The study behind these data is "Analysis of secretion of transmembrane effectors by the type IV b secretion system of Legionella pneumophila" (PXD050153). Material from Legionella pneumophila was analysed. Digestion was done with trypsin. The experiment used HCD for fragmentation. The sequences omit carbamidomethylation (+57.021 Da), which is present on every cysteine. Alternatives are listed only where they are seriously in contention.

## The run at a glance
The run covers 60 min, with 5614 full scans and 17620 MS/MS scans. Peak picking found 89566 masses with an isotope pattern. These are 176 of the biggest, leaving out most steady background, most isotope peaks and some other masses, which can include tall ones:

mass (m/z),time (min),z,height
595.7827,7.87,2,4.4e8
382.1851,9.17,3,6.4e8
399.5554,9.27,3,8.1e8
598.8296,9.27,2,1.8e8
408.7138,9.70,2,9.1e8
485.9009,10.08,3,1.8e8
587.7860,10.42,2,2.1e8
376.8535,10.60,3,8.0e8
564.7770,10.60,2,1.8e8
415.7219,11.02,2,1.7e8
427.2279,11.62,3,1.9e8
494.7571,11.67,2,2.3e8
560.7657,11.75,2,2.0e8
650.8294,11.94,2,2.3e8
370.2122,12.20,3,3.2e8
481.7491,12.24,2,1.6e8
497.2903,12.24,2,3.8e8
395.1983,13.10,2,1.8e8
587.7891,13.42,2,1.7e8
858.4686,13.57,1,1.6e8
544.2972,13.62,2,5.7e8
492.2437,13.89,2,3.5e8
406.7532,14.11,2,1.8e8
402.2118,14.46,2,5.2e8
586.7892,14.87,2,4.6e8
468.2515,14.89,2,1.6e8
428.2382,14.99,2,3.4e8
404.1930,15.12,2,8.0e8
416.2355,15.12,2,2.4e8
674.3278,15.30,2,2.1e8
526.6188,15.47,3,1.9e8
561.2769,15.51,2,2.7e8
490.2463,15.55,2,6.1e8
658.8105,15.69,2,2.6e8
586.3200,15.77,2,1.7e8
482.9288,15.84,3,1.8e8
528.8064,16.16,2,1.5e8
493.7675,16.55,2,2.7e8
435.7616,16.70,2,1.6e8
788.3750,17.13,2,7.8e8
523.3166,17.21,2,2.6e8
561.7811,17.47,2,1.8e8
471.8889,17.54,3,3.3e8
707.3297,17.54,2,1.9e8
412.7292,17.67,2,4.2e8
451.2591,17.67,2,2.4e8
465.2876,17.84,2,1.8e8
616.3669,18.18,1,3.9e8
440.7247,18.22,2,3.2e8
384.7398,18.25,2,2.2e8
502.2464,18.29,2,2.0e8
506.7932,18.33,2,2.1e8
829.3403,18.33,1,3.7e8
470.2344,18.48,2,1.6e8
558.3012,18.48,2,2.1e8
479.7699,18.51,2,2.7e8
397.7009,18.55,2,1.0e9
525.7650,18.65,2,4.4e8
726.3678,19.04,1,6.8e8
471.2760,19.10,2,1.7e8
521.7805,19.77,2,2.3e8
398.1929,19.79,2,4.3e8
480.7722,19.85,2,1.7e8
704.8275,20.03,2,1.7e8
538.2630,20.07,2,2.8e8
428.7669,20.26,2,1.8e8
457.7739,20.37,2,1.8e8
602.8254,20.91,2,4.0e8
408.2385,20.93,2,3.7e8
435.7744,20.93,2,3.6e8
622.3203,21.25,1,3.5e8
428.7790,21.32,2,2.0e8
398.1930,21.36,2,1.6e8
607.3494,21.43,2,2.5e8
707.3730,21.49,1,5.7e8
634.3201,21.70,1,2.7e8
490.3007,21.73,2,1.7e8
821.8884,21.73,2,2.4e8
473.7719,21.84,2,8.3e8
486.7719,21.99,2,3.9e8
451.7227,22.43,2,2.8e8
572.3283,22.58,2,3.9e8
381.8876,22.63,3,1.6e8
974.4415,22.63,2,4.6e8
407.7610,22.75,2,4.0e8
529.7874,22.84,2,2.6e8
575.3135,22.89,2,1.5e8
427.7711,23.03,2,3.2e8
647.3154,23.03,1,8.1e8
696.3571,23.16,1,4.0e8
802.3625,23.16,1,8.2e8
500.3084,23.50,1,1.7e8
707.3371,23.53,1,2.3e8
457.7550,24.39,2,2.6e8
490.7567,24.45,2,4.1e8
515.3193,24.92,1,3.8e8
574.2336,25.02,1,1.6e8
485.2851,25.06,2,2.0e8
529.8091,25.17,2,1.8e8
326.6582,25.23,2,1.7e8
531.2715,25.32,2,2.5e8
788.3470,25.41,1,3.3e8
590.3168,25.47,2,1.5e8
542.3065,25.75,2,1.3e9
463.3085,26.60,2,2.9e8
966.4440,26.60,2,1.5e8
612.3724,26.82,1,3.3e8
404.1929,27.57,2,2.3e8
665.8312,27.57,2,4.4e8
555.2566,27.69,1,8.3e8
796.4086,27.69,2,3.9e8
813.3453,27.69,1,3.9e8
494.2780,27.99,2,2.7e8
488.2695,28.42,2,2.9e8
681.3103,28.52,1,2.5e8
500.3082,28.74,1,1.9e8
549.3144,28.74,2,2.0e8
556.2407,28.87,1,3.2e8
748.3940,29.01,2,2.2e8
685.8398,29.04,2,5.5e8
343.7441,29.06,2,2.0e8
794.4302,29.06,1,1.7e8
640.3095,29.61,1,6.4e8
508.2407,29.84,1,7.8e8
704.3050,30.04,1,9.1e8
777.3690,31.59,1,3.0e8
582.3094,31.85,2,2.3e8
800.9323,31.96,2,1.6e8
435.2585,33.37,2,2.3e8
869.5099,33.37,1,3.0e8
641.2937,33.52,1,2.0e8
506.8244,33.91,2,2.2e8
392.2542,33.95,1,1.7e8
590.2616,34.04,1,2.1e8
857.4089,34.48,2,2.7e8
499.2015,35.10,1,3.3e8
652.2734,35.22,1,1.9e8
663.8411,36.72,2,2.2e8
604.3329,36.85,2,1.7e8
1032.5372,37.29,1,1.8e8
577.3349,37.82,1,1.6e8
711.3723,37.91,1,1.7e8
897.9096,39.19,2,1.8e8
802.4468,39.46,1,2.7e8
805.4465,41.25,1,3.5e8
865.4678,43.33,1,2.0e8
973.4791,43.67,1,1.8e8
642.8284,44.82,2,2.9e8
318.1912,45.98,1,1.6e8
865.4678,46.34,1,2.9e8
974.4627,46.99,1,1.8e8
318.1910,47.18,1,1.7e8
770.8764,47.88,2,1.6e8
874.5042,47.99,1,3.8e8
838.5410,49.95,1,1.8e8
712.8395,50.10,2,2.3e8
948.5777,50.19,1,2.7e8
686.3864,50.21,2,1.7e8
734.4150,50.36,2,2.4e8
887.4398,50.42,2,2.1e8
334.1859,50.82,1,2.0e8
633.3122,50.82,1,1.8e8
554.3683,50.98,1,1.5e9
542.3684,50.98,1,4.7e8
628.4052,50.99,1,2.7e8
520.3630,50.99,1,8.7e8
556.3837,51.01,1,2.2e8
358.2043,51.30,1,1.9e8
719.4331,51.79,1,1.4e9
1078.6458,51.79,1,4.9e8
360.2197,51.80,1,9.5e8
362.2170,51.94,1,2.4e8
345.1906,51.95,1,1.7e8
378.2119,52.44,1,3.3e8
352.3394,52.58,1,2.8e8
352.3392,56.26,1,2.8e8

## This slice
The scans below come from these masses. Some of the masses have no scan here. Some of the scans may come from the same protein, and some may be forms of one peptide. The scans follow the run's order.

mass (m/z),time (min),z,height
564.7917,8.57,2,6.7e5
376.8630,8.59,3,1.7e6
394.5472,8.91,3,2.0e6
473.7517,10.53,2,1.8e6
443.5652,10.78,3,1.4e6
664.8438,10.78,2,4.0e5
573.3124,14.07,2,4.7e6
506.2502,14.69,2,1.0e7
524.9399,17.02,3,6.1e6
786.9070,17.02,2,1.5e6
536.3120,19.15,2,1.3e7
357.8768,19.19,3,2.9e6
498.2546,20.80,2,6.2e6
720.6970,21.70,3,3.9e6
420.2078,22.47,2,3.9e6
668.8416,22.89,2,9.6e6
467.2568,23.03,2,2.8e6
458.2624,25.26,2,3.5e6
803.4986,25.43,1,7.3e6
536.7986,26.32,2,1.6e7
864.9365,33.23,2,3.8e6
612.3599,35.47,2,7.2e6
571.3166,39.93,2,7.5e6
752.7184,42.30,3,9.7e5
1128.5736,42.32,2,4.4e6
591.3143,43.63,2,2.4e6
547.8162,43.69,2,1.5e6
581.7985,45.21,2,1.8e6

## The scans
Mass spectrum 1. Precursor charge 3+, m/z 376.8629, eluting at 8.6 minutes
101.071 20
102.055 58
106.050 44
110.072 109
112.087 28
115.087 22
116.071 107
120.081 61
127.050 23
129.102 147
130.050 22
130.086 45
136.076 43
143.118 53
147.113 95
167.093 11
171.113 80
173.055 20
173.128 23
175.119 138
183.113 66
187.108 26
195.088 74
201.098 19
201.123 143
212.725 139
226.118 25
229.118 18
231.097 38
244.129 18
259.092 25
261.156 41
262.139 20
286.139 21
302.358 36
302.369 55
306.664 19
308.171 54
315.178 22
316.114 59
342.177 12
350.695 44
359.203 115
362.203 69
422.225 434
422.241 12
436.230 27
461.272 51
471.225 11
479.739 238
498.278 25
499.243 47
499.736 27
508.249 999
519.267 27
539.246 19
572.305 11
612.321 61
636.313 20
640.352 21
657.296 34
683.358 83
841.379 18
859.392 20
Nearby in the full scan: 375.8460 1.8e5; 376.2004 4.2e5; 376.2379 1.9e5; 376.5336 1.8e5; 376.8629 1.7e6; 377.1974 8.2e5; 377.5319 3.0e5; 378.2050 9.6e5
Candidates, best first:
1. LGDE(+14.02)ANRPSR - 90%
Protein: Energy-dependent translational throttle protein EttA (ettA, A0A378K2R6)
Peak assignments: 112.087 = imm. R-NH3, 143.118 = a(2), 171.113 = b(2), 173.055 = internal GD, 175.119 = y(1), 231.097 = internal DE(+14.02)-CO, 259.092 = internal DE(+14.02), 286.139 = b(3), 306.664 = y(5)-NH3(2+), 315.178 = y(5)(2+), 316.114 = internal GDE(+14.02), 342.177 = y(3)-NH3, 350.695 = y(6)(2+), 359.203 = y(3), 422.225 = y(7)(2+), 471.225 = y(8)-NH3(2+), 479.739 = y(8)(2+), 498.278 = y(4)-NH3, 499.243 = y(9)-H2O(2+), 499.736 = y(9)-NH3(2+), 508.249 = y(9)(2+), 612.321 = y(5)-NH3, 683.358 = y(6)-NH3

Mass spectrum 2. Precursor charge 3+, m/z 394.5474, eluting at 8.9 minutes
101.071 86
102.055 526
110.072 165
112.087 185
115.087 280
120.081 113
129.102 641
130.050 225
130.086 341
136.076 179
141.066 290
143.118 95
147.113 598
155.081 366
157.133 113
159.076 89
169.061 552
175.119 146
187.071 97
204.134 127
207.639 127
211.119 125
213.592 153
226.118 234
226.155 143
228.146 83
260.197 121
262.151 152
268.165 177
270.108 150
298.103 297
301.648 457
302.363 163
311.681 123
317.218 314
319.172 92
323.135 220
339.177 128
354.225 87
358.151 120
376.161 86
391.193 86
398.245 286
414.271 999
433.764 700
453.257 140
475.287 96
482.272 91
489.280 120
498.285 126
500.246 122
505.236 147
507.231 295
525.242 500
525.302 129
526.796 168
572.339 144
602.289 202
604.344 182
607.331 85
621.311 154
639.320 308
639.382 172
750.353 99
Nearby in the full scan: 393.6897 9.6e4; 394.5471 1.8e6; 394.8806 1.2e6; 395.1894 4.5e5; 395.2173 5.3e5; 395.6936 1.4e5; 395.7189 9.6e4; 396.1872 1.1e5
Candidates, best first:
1. EGEARPQPGIK - 99%
Protein: Energy-dependent translational throttle protein EttA (ettA, A0A378K2R6)
Peak assignments: 101.071 = imm. Q, 102.055 = a(1), 112.087 = imm. R-NH3, 129.102 = y(1)-H2O, 130.086 = y(1)-NH3, 147.113 = y(1), 155.081 = internal PG, 159.076 = a(2), 169.061 = b(2)-H2O, 187.071 = b(2), 207.639 = y(4)(2+), 226.118 = internal PQ, 228.146 = internal AR, 260.197 = y(2), 268.165 = internal PGI, 298.103 = b(3)-H2O, 311.681 = y(6)-NH3(2+), 317.218 = y(3), 398.245 = y(7)(2+), 414.271 = y(4), 433.764 = y(8)(2+), 453.257 = internal ARPQ, 489.280 = y(9)-H2O(2+), 498.285 = y(9)(2+), 525.242 = b(5)-H2O, 525.302 = y(5)-NH3, 526.796 = y(10)(2+), 639.382 = y(6), 750.353 = b(7)-H2O

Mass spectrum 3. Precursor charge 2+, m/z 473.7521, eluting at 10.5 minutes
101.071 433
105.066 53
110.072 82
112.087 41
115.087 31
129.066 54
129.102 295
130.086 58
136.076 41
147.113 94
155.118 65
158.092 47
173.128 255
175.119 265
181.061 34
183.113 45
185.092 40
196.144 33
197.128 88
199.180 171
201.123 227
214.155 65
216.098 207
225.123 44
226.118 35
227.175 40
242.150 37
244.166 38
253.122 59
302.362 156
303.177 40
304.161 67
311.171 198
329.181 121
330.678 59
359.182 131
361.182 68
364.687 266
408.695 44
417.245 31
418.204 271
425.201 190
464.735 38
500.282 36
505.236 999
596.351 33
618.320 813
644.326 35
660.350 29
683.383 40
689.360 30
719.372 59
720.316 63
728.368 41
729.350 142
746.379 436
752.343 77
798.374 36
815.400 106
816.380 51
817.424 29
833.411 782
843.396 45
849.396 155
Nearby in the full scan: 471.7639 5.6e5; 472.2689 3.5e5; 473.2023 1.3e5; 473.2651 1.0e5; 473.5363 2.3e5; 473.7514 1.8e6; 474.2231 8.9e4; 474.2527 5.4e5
Candidates, best first:
1. ISQLSGGER - 99%
Protein: Energy-dependent translational throttle protein EttA (ettA, A0A378K2R6)
Peak assignments: 101.071 = imm. Q, 112.087 = imm. R-NH3, 158.092 = y(1)-NH3, 173.128 = a(2), 175.119 = y(1), 183.113 = b(2)-H2O, 201.123 = b(2), 214.155 = internal QL-CO, 216.098 = internal SQ, 242.150 = internal QL, 253.122 = y(5)(2+), 304.161 = y(2), 311.171 = b(3)-H2O, 329.181 = b(3), 361.182 = y(3), 364.687 = y(7)-H2O(2+), 408.695 = y(8)-NH3(2+), 418.204 = y(4), 505.236 = y(5), 618.320 = y(6), 728.368 = y(7)-H2O, 729.350 = y(7)-NH3, 746.379 = y(7), 815.400 = y(8)-H2O, 816.380 = y(8)-NH3, 833.411 = y(8)

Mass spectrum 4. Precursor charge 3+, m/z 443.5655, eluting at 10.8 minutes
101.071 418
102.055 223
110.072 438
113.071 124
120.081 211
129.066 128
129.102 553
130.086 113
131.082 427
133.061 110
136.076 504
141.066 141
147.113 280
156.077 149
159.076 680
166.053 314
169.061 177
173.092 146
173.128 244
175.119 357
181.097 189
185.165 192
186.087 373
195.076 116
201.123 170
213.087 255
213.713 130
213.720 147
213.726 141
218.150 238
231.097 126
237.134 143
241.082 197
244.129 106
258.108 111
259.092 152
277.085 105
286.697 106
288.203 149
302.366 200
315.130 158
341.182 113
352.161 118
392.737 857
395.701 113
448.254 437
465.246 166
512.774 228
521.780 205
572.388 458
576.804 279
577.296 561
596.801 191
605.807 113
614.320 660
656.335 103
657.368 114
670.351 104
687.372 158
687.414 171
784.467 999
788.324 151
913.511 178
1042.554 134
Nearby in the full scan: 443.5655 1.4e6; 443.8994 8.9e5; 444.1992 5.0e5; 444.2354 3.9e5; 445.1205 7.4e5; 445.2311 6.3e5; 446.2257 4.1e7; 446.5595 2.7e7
Candidates, best first:
1. TGQEEPDKGVIR - 99%
Protein: Energy-dependent translational throttle protein EttA (ettA, A0A378K2R6)
Peak assignments: 101.071 = imm. Q, 102.055 = imm. E, 131.082 = a(2), 141.066 = b(2)-H2O, 159.076 = b(2), 175.119 = y(1), 186.087 = internal GQ, 213.087 = internal PD, 231.097 = internal EE-CO, 241.082 = internal EE-H2O, 244.129 = internal DK, 258.108 = internal QE, 259.092 = internal EE, 286.697 = y(5)(2+), 288.203 = y(2), 315.130 = internal GQE, 341.182 = internal PDK, 392.737 = y(7)(2+), 448.254 = y(8)-H2O(2+), 512.774 = y(9)-H2O(2+), 521.780 = y(9)(2+), 572.388 = y(5), 576.804 = y(10)-H2O(2+), 577.296 = y(10)-NH3(2+), 605.807 = y(11)-NH3(2+), 614.320 = y(11)(2+), 687.414 = y(6), 784.467 = y(7), 913.511 = y(8), 1042.554 = y(9)

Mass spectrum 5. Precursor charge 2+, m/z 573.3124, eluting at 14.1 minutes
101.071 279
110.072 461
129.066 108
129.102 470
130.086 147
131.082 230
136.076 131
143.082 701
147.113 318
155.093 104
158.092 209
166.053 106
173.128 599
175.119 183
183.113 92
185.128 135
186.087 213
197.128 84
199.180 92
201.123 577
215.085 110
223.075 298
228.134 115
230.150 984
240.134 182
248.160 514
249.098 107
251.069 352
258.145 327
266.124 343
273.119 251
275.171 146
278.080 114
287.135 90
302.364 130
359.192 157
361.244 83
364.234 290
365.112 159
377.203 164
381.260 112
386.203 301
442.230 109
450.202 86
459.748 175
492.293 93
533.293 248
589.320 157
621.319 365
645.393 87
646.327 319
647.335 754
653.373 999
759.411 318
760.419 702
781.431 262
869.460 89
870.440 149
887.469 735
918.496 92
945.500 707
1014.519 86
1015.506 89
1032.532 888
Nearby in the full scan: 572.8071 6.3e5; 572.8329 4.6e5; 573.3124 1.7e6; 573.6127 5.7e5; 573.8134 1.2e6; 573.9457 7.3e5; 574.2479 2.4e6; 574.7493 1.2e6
Candidates, best first:
1. ISGQINGVETK - 99%
Protein: peptidoglycan glycosyltransferase (pbpC, A0AAN5PF18)
Peak assignments: 101.071 = imm. Q, 129.102 = y(1)-H2O, 130.086 = y(1)-NH3, 147.113 = y(1), 158.092 = internal GQ-CO, 173.128 = a(2), 183.113 = b(2)-H2O, 186.087 = internal GQ, 201.123 = b(2), 228.134 = internal IN, 230.150 = a(3), 240.134 = b(3)-H2O, 248.160 = y(2), 258.145 = b(3), 273.119 = internal SGQ, 359.192 = y(3)-H2O, 377.203 = y(3), 386.203 = b(4), 533.293 = y(5), 647.335 = y(6), 760.419 = y(7), 945.500 = y(9), 1014.519 = y(10)-H2O, 1015.506 = y(10)-NH3, 1032.532 = y(10)

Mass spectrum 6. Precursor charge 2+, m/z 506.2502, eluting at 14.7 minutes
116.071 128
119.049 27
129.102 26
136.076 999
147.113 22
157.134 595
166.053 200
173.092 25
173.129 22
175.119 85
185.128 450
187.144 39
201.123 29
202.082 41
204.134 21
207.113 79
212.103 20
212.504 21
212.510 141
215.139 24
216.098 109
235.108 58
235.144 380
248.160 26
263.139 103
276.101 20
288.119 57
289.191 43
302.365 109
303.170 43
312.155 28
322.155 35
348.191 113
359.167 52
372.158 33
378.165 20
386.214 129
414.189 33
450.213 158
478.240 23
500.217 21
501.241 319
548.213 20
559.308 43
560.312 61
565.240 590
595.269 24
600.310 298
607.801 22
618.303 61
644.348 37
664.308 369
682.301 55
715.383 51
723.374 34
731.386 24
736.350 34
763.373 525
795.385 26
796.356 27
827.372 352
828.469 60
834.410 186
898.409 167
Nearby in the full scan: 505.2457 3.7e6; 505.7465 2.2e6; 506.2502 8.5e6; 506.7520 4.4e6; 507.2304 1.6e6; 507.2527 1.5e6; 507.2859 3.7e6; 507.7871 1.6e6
Candidates, best first:
1. LAYVDQM(+15.99)R - 99%
Protein: Energy-dependent translational throttle protein EttA (ettA, A0A378K2R6)
Peak assignments: 136.076 = imm. Y, 157.134 = a(2), 175.119 = y(1), 185.128 = b(2), 207.113 = internal AY-CO, 235.108 = internal AY, 235.144 = internal YV-CO, 263.139 = internal YV, 276.101 = internal QM(+15.99), 322.155 = y(2), 348.191 = b(3), 378.165 = internal YVD, 386.214 = y(3)-CH4SO, 414.189 = y(6)(2+), 450.213 = y(3), 501.241 = y(4)-CH4SO, 548.213 = y(4)-NH3, 565.240 = y(4), 600.310 = y(5)-CH4SO, 664.308 = y(5), 763.373 = y(6)-CH4SO, 827.372 = y(6), 834.410 = y(7)-CH4SO, 898.409 = y(7)

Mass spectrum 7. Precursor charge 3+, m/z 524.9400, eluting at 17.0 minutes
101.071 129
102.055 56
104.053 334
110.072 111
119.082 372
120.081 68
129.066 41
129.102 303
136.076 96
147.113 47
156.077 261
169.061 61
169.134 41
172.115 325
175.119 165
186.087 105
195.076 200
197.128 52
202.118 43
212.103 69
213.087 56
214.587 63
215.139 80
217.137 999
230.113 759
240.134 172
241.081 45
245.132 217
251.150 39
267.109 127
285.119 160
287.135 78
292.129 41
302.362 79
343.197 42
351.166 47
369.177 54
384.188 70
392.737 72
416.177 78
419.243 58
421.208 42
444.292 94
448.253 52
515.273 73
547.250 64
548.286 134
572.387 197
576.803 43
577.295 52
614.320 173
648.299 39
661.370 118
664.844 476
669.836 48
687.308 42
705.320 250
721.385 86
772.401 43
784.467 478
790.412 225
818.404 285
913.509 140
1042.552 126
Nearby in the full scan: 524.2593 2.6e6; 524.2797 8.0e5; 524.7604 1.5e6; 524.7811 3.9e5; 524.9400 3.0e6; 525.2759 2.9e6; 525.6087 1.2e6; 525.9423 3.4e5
Relative to scan 4, the neutral mass is about 244.12 Da heavier. Shared peaks include that scan's y(1), y(5), y(7), y(7)(2+), y(8), y(9) and y(11)(2+).
Candidates, best first:
1. MLTGQEEPDKGVIR - 99%
Protein: Energy-dependent translational throttle protein EttA (ettA, A0A378K2R6)
Peak assignments: 101.071 = imm. Q, 102.055 = imm. E, 104.053 = imm. M, 175.119 = y(1), 217.137 = a(2), 245.132 = b(2), 287.135 = internal TGQ, 392.737 = y(7)(2+), 416.177 = internal TGQE, 444.292 = y(4), 448.253 = y(8)-H2O(2+), 572.387 = y(5), 576.803 = y(10)-H2O(2+), 577.295 = y(10)-NH3(2+), 614.320 = y(11)(2+), 664.844 = y(12)(2+), 721.385 = y(13)(2+), 784.467 = y(7), 913.509 = y(8), 1042.552 = y(9)

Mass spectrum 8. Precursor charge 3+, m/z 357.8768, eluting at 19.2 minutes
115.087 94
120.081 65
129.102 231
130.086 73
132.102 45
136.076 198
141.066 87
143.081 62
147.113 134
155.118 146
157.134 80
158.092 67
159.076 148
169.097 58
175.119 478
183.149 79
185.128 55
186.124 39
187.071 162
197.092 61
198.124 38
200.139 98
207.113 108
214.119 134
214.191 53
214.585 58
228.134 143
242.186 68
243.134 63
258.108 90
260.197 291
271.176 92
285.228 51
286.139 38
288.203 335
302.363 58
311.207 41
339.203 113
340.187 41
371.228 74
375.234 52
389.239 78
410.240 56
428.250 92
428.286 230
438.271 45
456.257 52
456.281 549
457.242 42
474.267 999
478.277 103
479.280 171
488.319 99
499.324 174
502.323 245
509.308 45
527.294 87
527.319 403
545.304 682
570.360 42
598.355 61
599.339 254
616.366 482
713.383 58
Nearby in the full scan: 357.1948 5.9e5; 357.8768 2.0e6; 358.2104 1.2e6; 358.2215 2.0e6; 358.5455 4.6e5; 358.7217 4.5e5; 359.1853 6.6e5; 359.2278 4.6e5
Candidates, best first:
1. KLDVAADALR - 99%
Protein: Energy-dependent translational throttle protein EttA (ettA, A0A378K2R6)
Peak assignments: 115.087 = internal AA-CO, 143.081 = internal AA, 157.134 = internal AL-CO, 158.092 = y(1)-NH3, 159.076 = internal AD-CO, 175.119 = y(1), 185.128 = internal AL, 187.071 = internal AD, 214.191 = a(2), 242.186 = b(2), 258.108 = internal AAD, 271.176 = y(2)-NH3, 286.139 = internal DVA, 288.203 = y(2), 339.203 = b(3)-H2O, 340.187 = b(3)-NH3, 428.286 = a(4), 438.271 = b(4)-H2O, 456.257 = y(4)-H2O, 456.281 = b(4), 457.242 = y(4)-NH3, 474.267 = y(4), 499.324 = a(5), 509.308 = b(5)-H2O, 527.294 = y(5)-H2O, 527.319 = b(5), 545.304 = y(5), 570.360 = a(6), 598.355 = b(6), 713.383 = b(7)

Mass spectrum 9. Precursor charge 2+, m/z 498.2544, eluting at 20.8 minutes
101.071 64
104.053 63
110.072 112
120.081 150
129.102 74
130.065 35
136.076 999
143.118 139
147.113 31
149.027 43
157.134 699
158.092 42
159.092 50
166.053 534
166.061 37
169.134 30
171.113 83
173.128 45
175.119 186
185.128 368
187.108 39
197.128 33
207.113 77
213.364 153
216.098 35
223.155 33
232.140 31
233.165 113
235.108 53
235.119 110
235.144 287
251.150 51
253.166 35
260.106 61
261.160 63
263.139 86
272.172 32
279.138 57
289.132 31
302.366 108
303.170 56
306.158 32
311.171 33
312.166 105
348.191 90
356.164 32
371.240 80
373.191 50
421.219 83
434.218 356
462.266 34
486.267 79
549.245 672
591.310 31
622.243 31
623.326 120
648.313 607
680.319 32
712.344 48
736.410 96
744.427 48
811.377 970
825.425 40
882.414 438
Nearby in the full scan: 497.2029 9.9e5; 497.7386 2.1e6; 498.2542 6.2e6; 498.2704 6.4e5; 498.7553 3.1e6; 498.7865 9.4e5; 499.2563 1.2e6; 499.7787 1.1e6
Compared with scan 6, this peptide measures about 15.99 Da lighter. Recurring here: that scan's b(2), b(3) and y(1). Moved by the same mass: that scan's y(2) to 306.158, y(3) to 434.218, y(4) to 549.245, y(5) to 648.313, y(6) to 811.377.
Candidates, best first:
1. LAYVDQMR - 99%
Protein: Energy-dependent translational throttle protein EttA (ettA, A0A378K2R6)
Peak assignments: 101.071 = imm. Q, 104.053 = imm. M, 136.076 = imm. Y, 157.134 = a(2), 158.092 = y(1)-NH3, 175.119 = y(1), 185.128 = b(2), 207.113 = internal AY-CO, 235.108 = internal AY, 235.144 = internal YV-CO, 260.106 = internal QM, 263.139 = internal YV, 289.132 = y(2)-NH3, 306.158 = y(2), 348.191 = b(3), 434.218 = y(3), 549.245 = y(4), 648.313 = y(5), 811.377 = y(6), 882.414 = y(7)

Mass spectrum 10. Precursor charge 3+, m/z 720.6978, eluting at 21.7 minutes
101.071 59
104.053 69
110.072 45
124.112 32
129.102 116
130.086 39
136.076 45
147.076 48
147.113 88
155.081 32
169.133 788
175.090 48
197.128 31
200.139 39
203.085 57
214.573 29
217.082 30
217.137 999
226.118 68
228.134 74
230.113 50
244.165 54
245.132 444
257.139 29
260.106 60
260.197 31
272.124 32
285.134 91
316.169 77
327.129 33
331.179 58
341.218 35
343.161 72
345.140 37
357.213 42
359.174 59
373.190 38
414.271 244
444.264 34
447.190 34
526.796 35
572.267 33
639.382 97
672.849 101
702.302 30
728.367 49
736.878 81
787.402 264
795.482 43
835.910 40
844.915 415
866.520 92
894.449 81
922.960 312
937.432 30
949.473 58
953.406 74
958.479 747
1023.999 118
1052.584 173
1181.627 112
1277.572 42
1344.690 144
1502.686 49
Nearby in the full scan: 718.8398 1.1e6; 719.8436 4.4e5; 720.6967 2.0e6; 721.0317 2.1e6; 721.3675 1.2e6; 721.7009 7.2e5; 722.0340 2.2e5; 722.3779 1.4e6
Against scan 2, this peptide measures about 978.45 Da heavier. Shared peaks include that scan's y(1), y(2), y(4), y(6) and y(10)(2+).
Candidates, best first:
1. IMAGVDTQYEGEARPQPGIK - 99%
Protein: Energy-dependent translational throttle protein EttA (ettA, A0A378K2R6)
Peak assignments: 101.071 = imm. Q, 104.053 = imm. M, 129.102 = y(1)-H2O, 130.086 = y(1)-NH3, 136.076 = imm. Y, 147.113 = y(1), 155.081 = internal PG, 175.090 = internal MA-CO, 203.085 = internal MA, 217.082 = internal DT, 217.137 = a(2), 226.118 = internal PQ, 228.134 = internal AGV, 230.113 = internal TQ, 245.132 = b(2), 260.106 = internal MAG, 260.197 = y(2), 272.124 = internal GVD, 316.169 = b(3), 327.129 = internal DTQ-H2O, 343.161 = internal AGVD, 345.140 = internal DTQ, 359.174 = internal MAGV, 373.190 = b(4), 414.271 = y(4), 526.796 = y(10)(2+), 639.382 = y(6), 672.849 = y(12)(2+), 728.367 = y(13)-NH3(2+), 736.878 = y(13)(2+), 787.402 = y(14)(2+), 795.482 = y(7), 835.910 = y(15)-H2O(2+), 844.915 = y(15)(2+), 866.520 = y(8), 894.449 = y(16)(2+), 922.960 = y(17)(2+), 949.473 = y(18)-H2O(2+), 958.479 = y(18)(2+), 1023.999 = y(19)(2+), 1052.584 = y(10), 1181.627 = y(11), 1344.690 = y(12)

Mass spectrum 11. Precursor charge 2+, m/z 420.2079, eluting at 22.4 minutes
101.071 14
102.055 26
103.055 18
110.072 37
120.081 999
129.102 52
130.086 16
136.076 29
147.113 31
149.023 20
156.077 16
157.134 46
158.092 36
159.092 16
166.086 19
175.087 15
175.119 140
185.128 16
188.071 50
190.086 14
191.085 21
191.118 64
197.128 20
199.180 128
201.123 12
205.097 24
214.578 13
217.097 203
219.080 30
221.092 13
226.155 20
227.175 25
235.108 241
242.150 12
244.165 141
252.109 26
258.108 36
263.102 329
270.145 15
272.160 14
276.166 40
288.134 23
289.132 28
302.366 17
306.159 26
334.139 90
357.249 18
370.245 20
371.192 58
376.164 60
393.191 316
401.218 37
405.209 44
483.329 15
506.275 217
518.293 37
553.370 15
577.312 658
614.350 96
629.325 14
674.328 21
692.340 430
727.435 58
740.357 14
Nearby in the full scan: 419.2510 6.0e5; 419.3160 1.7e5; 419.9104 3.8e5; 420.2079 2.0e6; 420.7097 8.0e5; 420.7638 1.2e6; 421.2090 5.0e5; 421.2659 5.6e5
Candidates, best first:
1. FDAISMR - 99%
Protein: Energy-dependent translational throttle protein EttA (ettA, A0A378K2R6)
Peak assignments: 120.081 = imm. F, 157.134 = internal AI-CO, 158.092 = y(1)-NH3, 175.119 = y(1), 185.128 = internal AI, 191.085 = internal SM-CO, 201.123 = internal IS, 219.080 = internal SM, 235.108 = a(2), 263.102 = b(2), 272.160 = internal AIS, 289.132 = y(2)-NH3, 306.159 = y(2), 334.139 = b(3), 376.164 = y(3)-NH3, 393.191 = y(3), 506.275 = y(4), 577.312 = y(5), 674.328 = y(6)-H2O, 692.340 = y(6)

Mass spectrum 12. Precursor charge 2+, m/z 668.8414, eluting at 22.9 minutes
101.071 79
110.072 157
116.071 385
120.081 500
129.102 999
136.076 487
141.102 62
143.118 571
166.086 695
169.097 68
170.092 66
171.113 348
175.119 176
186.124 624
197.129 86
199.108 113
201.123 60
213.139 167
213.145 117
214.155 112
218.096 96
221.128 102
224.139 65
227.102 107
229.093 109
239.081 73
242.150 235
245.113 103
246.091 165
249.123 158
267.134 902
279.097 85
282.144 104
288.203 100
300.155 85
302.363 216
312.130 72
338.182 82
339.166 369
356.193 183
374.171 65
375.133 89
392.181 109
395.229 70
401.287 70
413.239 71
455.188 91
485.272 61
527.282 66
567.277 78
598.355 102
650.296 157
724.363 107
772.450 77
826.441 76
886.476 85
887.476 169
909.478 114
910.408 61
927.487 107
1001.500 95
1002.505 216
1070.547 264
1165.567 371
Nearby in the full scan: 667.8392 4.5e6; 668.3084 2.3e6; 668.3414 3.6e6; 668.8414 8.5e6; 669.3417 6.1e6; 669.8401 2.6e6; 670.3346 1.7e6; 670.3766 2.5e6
Candidates, best first:
1. AVYDDNQQLLR picked at isotope +2 - 80%
2. something unlisted - 20%
Protein: peptidoglycan glycosyltransferase (pbpC, A0AAN5PF18), if the peptide is right
Peak assignments: 101.071 = imm. Q, 136.076 = imm. Y, 143.118 = a(2), 171.113 = b(2), 175.119 = y(1), 288.203 = y(2), 401.287 = y(3), 886.476 = y(7), 887.476 = y(7) 13C, 1001.500 = y(8), 1002.505 = y(8) 13C

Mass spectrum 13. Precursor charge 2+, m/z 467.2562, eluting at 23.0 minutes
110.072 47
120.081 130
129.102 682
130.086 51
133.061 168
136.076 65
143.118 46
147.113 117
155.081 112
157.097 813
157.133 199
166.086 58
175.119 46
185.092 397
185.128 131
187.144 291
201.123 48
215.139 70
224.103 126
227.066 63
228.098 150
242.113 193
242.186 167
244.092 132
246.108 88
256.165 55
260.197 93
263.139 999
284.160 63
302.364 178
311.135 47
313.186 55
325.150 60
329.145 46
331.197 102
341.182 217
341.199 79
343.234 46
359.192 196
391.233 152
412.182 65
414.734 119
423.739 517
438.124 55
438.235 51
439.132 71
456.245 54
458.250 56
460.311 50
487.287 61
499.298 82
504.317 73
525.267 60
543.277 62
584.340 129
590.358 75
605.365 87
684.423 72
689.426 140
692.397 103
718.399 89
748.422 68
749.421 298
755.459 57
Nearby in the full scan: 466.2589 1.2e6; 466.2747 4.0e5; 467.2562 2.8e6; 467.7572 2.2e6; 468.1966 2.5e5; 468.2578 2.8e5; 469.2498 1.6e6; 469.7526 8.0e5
Candidates, best first:
1. SPGSTLKPF - 95%
Protein: peptidoglycan glycosyltransferase (pbpC, A0AAN5PF18)
Peak assignments: 120.081 = imm. F, 155.081 = internal PG, 157.097 = a(2), 166.086 = y(1), 185.092 = b(2), 187.144 = internal TL-CO, 215.139 = internal TL, 224.103 = b(3)-H2O, 228.098 = internal GST-H2O, 242.113 = b(3), 242.186 = internal LK, 246.108 = internal GST, 263.139 = y(2), 311.135 = b(4)-H2O, 329.145 = b(4), 343.234 = internal TLK, 359.192 = internal GSTL, 391.233 = y(3), 412.182 = b(5)-H2O, 414.734 = y(8)-H2O(2+), 423.739 = y(8)(2+), 456.245 = internal PGSTL, 458.250 = parent-H2O(2+), 487.287 = y(4)-NH3, 504.317 = y(4), 525.267 = b(6)-H2O, 543.277 = b(6), 584.340 = internal PGSTLK, 605.365 = y(5), 692.397 = y(6), 749.421 = y(7)

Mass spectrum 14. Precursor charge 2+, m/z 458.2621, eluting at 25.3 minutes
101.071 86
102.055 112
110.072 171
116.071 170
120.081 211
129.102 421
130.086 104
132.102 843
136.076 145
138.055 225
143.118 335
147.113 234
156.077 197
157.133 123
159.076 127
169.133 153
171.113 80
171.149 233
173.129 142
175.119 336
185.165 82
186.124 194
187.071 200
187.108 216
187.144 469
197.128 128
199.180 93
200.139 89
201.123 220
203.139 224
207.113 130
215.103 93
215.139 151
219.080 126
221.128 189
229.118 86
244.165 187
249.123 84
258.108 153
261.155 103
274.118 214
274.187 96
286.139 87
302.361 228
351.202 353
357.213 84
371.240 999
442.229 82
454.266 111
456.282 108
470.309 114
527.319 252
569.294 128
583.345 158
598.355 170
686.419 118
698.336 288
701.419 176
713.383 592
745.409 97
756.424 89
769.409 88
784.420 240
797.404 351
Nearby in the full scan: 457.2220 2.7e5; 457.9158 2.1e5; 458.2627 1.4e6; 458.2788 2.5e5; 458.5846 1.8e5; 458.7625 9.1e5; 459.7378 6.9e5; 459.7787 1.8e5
Relative to scan 8, this peptide measures about 156.10 Da lighter. Shared peaks include that scan's b(4), b(5), b(6) and b(7). Moved by the same mass: that scan's y(2) to 132.102 (y(1) here).
Candidates, best first:
1. KLDVAADAL - 99%
Protein: Energy-dependent translational throttle protein EttA (ettA, A0A378K2R6)
Peak assignments: 132.102 = y(1), 203.139 = y(2), 258.108 = internal AAD, 286.139 = internal DVA, 357.213 = b(3), 442.229 = y(5)-H2O, 456.282 = b(4), 527.319 = b(5), 598.355 = b(6), 713.383 = b(7), 756.424 = a(8), 769.409 = y(8)-H2O, 784.420 = b(8)

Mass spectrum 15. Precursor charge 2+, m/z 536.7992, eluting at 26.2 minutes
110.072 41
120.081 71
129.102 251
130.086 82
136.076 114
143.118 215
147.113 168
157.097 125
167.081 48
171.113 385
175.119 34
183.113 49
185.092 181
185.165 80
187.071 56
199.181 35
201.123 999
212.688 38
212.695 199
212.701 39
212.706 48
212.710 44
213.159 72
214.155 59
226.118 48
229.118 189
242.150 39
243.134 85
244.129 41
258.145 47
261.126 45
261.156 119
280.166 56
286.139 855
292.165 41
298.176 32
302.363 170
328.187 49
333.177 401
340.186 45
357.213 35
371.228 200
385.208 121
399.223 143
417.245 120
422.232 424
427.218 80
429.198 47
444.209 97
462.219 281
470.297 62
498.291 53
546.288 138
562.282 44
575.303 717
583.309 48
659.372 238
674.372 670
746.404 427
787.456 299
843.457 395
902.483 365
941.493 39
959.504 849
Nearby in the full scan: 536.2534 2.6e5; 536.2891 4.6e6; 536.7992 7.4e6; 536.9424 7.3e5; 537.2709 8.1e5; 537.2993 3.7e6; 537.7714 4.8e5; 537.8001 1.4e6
Candidates, best first:
1. LGDLVLEGEK - 99%
Protein: Energy-dependent translational throttle protein EttA (ettA, A0A378K2R6)
Peak assignments: 129.102 = y(1)-H2O, 130.086 = y(1)-NH3, 143.118 = a(2), 147.113 = y(1), 171.113 = b(2), 185.165 = internal LV-CO, 187.071 = internal EG, 201.123 = internal DL-CO, 213.159 = internal LV, 229.118 = internal DL, 243.134 = internal LE, 258.145 = a(3), 286.139 = b(3), 328.187 = internal DLV, 333.177 = y(3), 371.228 = a(4), 385.208 = internal GDLV, 399.223 = b(4), 429.198 = internal LEGE, 444.209 = y(4)-H2O, 462.219 = y(4), 470.297 = a(5), 498.291 = b(5), 575.303 = y(5), 674.372 = y(6), 787.456 = y(7), 902.483 = y(8), 941.493 = y(9)-H2O, 959.504 = y(9)

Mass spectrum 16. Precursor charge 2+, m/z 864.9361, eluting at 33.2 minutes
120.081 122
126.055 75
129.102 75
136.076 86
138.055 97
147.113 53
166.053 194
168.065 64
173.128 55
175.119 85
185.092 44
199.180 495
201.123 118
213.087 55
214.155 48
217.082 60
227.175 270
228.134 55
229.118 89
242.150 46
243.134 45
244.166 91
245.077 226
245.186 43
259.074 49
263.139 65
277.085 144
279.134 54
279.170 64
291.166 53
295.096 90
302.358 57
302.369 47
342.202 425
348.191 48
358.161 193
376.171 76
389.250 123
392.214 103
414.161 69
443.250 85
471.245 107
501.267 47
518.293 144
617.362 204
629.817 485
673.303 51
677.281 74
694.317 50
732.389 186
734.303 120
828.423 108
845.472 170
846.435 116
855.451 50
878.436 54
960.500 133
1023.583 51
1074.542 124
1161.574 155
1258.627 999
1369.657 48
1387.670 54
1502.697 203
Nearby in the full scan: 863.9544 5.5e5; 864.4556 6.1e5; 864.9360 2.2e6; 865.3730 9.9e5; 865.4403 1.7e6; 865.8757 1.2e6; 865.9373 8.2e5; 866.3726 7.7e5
Candidates, best first:
1. LLDEPSNDLDVETLR - 99%
Protein: Energy-dependent translational throttle protein EttA (ettA, A0A378K2R6)
Peak assignments: 175.119 = y(1), 185.092 = internal PS, 199.180 = a(2), 201.123 = internal LD-CO, 217.082 = internal DE-CO, 227.175 = b(2), 229.118 = internal LD, 245.077 = internal DE, 342.202 = b(3), 358.161 = internal LDE, 389.250 = y(3), 414.161 = internal PSND, 443.250 = a(4), 471.245 = b(4), 501.267 = y(4)-NH3, 518.293 = y(4), 617.362 = y(5), 629.817 = y(11)(2+), 732.389 = y(6), 845.472 = y(7), 960.500 = y(8), 1074.542 = y(9), 1161.574 = y(10), 1258.627 = y(11), 1369.657 = y(12)-H2O, 1387.670 = y(12), 1502.697 = y(13)

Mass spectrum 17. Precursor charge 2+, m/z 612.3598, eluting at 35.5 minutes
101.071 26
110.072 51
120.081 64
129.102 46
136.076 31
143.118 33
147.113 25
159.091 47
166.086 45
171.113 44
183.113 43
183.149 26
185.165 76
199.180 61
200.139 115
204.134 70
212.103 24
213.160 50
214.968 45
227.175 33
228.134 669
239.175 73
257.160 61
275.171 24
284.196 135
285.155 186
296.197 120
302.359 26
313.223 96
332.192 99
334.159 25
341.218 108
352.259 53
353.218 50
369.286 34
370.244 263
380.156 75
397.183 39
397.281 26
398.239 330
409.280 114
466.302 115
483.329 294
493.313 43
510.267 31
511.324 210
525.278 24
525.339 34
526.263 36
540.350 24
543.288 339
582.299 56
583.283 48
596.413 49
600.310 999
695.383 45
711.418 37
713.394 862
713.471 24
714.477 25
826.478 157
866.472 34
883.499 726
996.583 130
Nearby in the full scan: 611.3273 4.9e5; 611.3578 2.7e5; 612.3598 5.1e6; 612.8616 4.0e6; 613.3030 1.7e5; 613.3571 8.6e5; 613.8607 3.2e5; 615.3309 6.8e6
Candidates, best first:
1. GGILGIIGPNGAGK - 99%
Protein: Energy-dependent translational throttle protein EttA (ettA, A0A378K2R6)
Peak assignments: 129.102 = y(1)-H2O, 143.118 = internal GI-CO, 147.113 = y(1), 171.113 = internal GI, 199.180 = internal IL-CO, 200.139 = a(3), 204.134 = y(2), 212.103 = internal PN, 227.175 = internal IL, 228.134 = b(3), 257.160 = y(3)-H2O, 275.171 = y(3), 284.196 = internal GIL, 313.223 = a(4), 332.192 = y(4), 341.218 = b(4), 370.244 = a(5), 397.183 = internal PNGAG, 397.281 = internal ILGI, 398.239 = b(5), 483.329 = a(6), 493.313 = b(6)-H2O, 511.324 = b(6), 526.263 = y(6)-NH3, 543.288 = y(6), 583.283 = y(7)-NH3, 600.310 = y(7), 713.394 = y(8), 826.478 = y(9), 866.472 = y(10)-NH3, 883.499 = y(10), 996.583 = y(11)

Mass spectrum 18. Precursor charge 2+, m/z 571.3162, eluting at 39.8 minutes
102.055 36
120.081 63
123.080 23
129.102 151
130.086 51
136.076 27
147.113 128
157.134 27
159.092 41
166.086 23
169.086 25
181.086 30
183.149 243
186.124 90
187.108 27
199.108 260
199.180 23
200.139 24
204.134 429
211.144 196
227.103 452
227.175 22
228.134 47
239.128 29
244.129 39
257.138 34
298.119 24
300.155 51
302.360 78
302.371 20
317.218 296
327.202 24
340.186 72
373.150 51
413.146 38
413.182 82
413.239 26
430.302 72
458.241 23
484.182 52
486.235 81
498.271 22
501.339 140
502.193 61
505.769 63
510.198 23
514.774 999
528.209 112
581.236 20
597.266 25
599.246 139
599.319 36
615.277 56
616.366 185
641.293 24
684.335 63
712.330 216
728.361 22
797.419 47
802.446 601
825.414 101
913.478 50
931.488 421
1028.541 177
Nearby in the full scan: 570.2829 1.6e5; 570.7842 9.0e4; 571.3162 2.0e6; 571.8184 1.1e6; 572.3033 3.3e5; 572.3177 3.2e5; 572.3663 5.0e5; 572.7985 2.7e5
Candidates, best first:
1. LPEWDAIIGK - 99%
Protein: Energy-dependent translational throttle protein EttA (ettA, A0A378K2R6)
Peak assignments: 102.055 = imm. E, 129.102 = y(1)-H2O, 130.086 = y(1)-NH3, 147.113 = y(1), 159.092 = imm. W, 183.149 = a(2), 186.124 = y(2)-H2O, 187.108 = y(2)-NH3, 199.108 = internal PE-CO, 199.180 = internal II-CO, 204.134 = y(2), 211.144 = b(2), 227.103 = internal PE, 227.175 = internal II, 300.155 = internal DAI, 317.218 = y(3), 340.186 = b(3), 373.150 = internal WDA, 413.182 = internal PEW, 413.239 = internal DAII, 430.302 = y(4), 486.235 = internal WDAI, 501.339 = y(5), 502.193 = internal EWDA, 505.769 = y(9)-H2O(2+), 514.774 = y(9)(2+), 528.209 = internal PEWD, 599.246 = internal PEWDA, 616.366 = y(6), 641.293 = b(5), 684.335 = a(6), 712.330 = b(6), 797.419 = a(7), 802.446 = y(7), 825.414 = b(7), 913.478 = y(8)-H2O, 931.488 = y(8), 1028.541 = y(9)

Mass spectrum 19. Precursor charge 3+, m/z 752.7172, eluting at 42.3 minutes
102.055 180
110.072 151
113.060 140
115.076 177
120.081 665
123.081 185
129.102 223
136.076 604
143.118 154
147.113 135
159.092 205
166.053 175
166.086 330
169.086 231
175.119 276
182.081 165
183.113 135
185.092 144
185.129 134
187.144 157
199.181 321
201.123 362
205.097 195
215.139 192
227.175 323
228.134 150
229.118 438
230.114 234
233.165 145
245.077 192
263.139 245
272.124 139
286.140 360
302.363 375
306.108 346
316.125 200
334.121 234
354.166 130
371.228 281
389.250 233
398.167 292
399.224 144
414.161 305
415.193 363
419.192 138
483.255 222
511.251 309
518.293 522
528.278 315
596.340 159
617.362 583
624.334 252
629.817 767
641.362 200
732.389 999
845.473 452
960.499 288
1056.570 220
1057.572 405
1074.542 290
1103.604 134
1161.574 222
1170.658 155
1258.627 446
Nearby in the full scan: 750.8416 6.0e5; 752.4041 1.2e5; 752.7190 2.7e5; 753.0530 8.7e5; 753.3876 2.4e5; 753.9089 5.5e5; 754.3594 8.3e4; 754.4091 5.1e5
Compared with scan 16, the neutral mass is about 527.27 Da heavier. The peaks in common include scan 16's y(5), y(6), y(7), y(8), y(9), y(10), y(11) and y(11)(2+).
Candidates, best first:
1. SGGNVLLLDEPSNDLDVETLR - 99%
Protein: Energy-dependent translational throttle protein EttA (ettA, A0A378K2R6)
Peak assignments: 102.055 = imm. E, 175.119 = y(1), 316.125 = b(4), 389.250 = y(3), 398.167 = b(5)-NH3, 414.161 = internal PSND, 415.193 = b(5), 511.251 = b(6)-NH3, 518.293 = y(4), 528.278 = b(6), 617.362 = y(5), 624.334 = b(7)-NH3, 629.817 = y(11)(2+), 641.362 = b(7), 732.389 = y(6), 845.473 = y(7), 960.499 = y(8), 1074.542 = y(9), 1161.574 = y(10), 1258.627 = y(11)

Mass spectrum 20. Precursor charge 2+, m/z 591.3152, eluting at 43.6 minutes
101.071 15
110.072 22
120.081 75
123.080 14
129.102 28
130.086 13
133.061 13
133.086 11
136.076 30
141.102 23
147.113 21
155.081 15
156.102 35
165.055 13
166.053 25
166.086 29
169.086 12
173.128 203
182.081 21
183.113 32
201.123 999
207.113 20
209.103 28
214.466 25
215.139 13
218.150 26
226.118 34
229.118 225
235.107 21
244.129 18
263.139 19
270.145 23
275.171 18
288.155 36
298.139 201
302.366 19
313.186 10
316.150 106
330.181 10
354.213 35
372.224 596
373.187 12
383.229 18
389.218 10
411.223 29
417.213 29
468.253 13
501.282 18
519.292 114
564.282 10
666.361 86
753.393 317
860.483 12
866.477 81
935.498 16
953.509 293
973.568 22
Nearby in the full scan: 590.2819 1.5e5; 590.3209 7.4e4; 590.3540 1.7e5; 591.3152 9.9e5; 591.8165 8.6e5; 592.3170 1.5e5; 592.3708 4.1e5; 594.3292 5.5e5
Candidates, best first:
1. DISLSFFPGAK - 99%
Protein: Energy-dependent translational throttle protein EttA (ettA, A0A378K2R6)
Peak assignments: 120.081 = imm. F, 129.102 = y(1)-H2O, 130.086 = y(1)-NH3, 147.113 = y(1), 155.081 = internal PG, 201.123 = a(2), 207.113 = internal SF-CO, 218.150 = y(2), 226.118 = internal PGA, 229.118 = b(2), 235.107 = internal SF, 275.171 = y(3), 288.155 = a(3), 298.139 = b(3)-H2O, 316.150 = b(3), 354.213 = y(4)-H2O, 372.224 = y(4), 373.187 = internal FPGA, 411.223 = b(4)-H2O, 468.253 = y(9)-H2O(2+), 519.292 = y(5), 666.361 = y(6), 753.393 = y(7), 866.477 = y(8), 935.498 = y(9)-H2O, 953.509 = y(9)

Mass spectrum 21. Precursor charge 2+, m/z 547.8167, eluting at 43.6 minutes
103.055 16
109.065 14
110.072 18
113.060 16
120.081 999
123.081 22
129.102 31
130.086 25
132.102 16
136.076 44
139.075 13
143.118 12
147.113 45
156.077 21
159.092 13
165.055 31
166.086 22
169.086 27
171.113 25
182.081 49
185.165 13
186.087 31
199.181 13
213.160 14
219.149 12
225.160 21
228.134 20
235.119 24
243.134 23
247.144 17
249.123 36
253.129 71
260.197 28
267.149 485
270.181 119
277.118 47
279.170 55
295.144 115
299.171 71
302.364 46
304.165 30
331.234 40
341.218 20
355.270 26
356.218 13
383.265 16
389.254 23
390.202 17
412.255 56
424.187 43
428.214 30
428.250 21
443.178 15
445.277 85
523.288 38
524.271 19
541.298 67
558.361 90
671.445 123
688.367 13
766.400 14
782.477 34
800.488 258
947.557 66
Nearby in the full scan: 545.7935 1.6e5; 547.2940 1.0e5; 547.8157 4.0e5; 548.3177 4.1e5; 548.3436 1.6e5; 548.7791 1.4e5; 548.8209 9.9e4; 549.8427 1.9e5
Candidates, best first:
1. FFELINAIK - 99%
Protein: peptidoglycan glycosyltransferase (pbpC, A0AAN5PF18)
Peak assignments: 120.081 = imm. F, 129.102 = y(1)-H2O, 130.086 = y(1)-NH3, 147.113 = y(1), 186.087 = internal NA, 228.134 = internal IN, 243.134 = internal EL, 249.123 = internal FE-CO, 260.197 = y(2), 267.149 = a(2), 277.118 = internal FE, 295.144 = b(2), 299.171 = internal INA, 331.234 = y(3), 341.218 = internal LIN, 356.218 = internal ELI, 390.202 = internal FEL, 412.255 = internal LINA, 424.187 = b(3), 428.250 = y(4)-NH3, 445.277 = y(4), 558.361 = y(5), 671.445 = y(6), 782.477 = y(7)-H2O, 800.488 = y(7), 947.557 = y(8)

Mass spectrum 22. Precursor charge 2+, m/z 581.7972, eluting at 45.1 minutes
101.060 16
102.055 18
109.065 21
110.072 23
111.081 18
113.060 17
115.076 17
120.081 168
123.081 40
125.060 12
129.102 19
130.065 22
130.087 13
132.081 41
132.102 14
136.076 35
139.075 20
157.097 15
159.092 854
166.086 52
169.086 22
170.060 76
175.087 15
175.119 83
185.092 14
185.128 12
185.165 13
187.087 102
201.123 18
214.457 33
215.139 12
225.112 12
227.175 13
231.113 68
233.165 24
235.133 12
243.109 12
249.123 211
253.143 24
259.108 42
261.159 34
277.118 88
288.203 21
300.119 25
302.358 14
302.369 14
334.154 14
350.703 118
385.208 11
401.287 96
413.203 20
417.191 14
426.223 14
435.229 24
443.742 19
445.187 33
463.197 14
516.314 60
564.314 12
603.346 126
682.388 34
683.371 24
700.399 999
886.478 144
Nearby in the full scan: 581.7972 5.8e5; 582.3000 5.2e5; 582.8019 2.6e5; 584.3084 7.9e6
Candidates, best first:
1. EFWPSDLLR - 99%
Protein: peptidoglycan glycosyltransferase (pbpC, A0AAN5PF18)
Peak assignments: 102.055 = a(1), 120.081 = imm. F, 157.097 = internal PS-CO, 159.092 = imm. W, 175.119 = y(1), 185.092 = internal PS, 227.175 = internal LL, 249.123 = a(2), 259.108 = b(2)-H2O, 277.118 = b(2), 288.203 = y(2), 300.119 = internal PSD, 334.154 = internal FW, 350.703 = y(6)(2+), 401.287 = y(3), 413.203 = internal PSDL, 435.229 = y(7)-NH3(2+), 443.742 = y(7)(2+), 445.187 = b(3)-H2O, 463.197 = b(3), 516.314 = y(4), 603.346 = y(5), 682.388 = y(6)-H2O, 683.371 = y(6)-NH3, 700.399 = y(6), 886.478 = y(7)

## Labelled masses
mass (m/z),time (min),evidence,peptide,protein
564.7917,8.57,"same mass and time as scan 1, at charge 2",LGDE(+14.02)ANRPSR,ettA
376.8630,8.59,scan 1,LGDE(+14.02)ANRPSR,ettA
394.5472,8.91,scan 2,EGEARPQPGIK,ettA
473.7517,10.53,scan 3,ISQLSGGER,ettA
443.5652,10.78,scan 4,TGQEEPDKGVIR,ettA
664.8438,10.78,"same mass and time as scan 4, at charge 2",TGQEEPDKGVIR,ettA
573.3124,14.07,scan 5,ISGQINGVETK,pbpC
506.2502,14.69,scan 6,LAYVDQM(+15.99)R,ettA
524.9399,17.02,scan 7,MLTGQEEPDKGVIR,ettA
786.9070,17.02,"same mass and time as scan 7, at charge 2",MLTGQEEPDKGVIR,ettA
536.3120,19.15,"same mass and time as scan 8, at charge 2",KLDVAADALR,ettA
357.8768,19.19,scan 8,KLDVAADALR,ettA
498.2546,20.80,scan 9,LAYVDQMR,ettA
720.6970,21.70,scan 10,IMAGVDTQYEGEARPQPGIK,ettA
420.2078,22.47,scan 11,FDAISMR,ettA
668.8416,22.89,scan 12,AVYDDNQQLLR picked at isotope +2 (uncertain),"pbpC, if the peptide is right"
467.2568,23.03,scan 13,SPGSTLKPF,pbpC
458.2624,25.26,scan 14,KLDVAADAL,ettA
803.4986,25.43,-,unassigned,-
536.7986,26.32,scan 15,LGDLVLEGEK,ettA
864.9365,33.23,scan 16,LLDEPSNDLDVETLR,ettA
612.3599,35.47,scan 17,GGILGIIGPNGAGK,ettA
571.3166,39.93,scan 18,LPEWDAIIGK,ettA
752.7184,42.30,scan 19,SGGNVLLLDEPSNDLDVETLR,ettA
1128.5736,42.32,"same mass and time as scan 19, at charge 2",SGGNVLLLDEPSNDLDVETLR,ettA
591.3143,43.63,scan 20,DISLSFFPGAK,ettA
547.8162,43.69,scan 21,FFELINAIK,pbpC
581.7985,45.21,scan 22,EFWPSDLLR,pbpC

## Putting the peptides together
- Scans 1, 2, 3, 4, 6, 7, 8, 9, 10, 11, 14, 15, 16, 17, 18, 19 and 20: 16 peptides of Energy-dependent translational throttle protein EttA (ettA, A0A378K2R6). These scans cover residues 24-34, 51-70, 104-110, 145-164, 321-330, 351-364, 370-383, 390-397, 444-452, 463-483 and 540-549 of its 557 residues.
- Scans 5, 13, 21 and 22: 4 peptides of peptidoglycan glycosyltransferase (pbpC, A0AAN5PF18). These scans cover residues 330-340, 342-350, 560-568 and 650-658 of its 772 residues. Scan 12 may belong here too.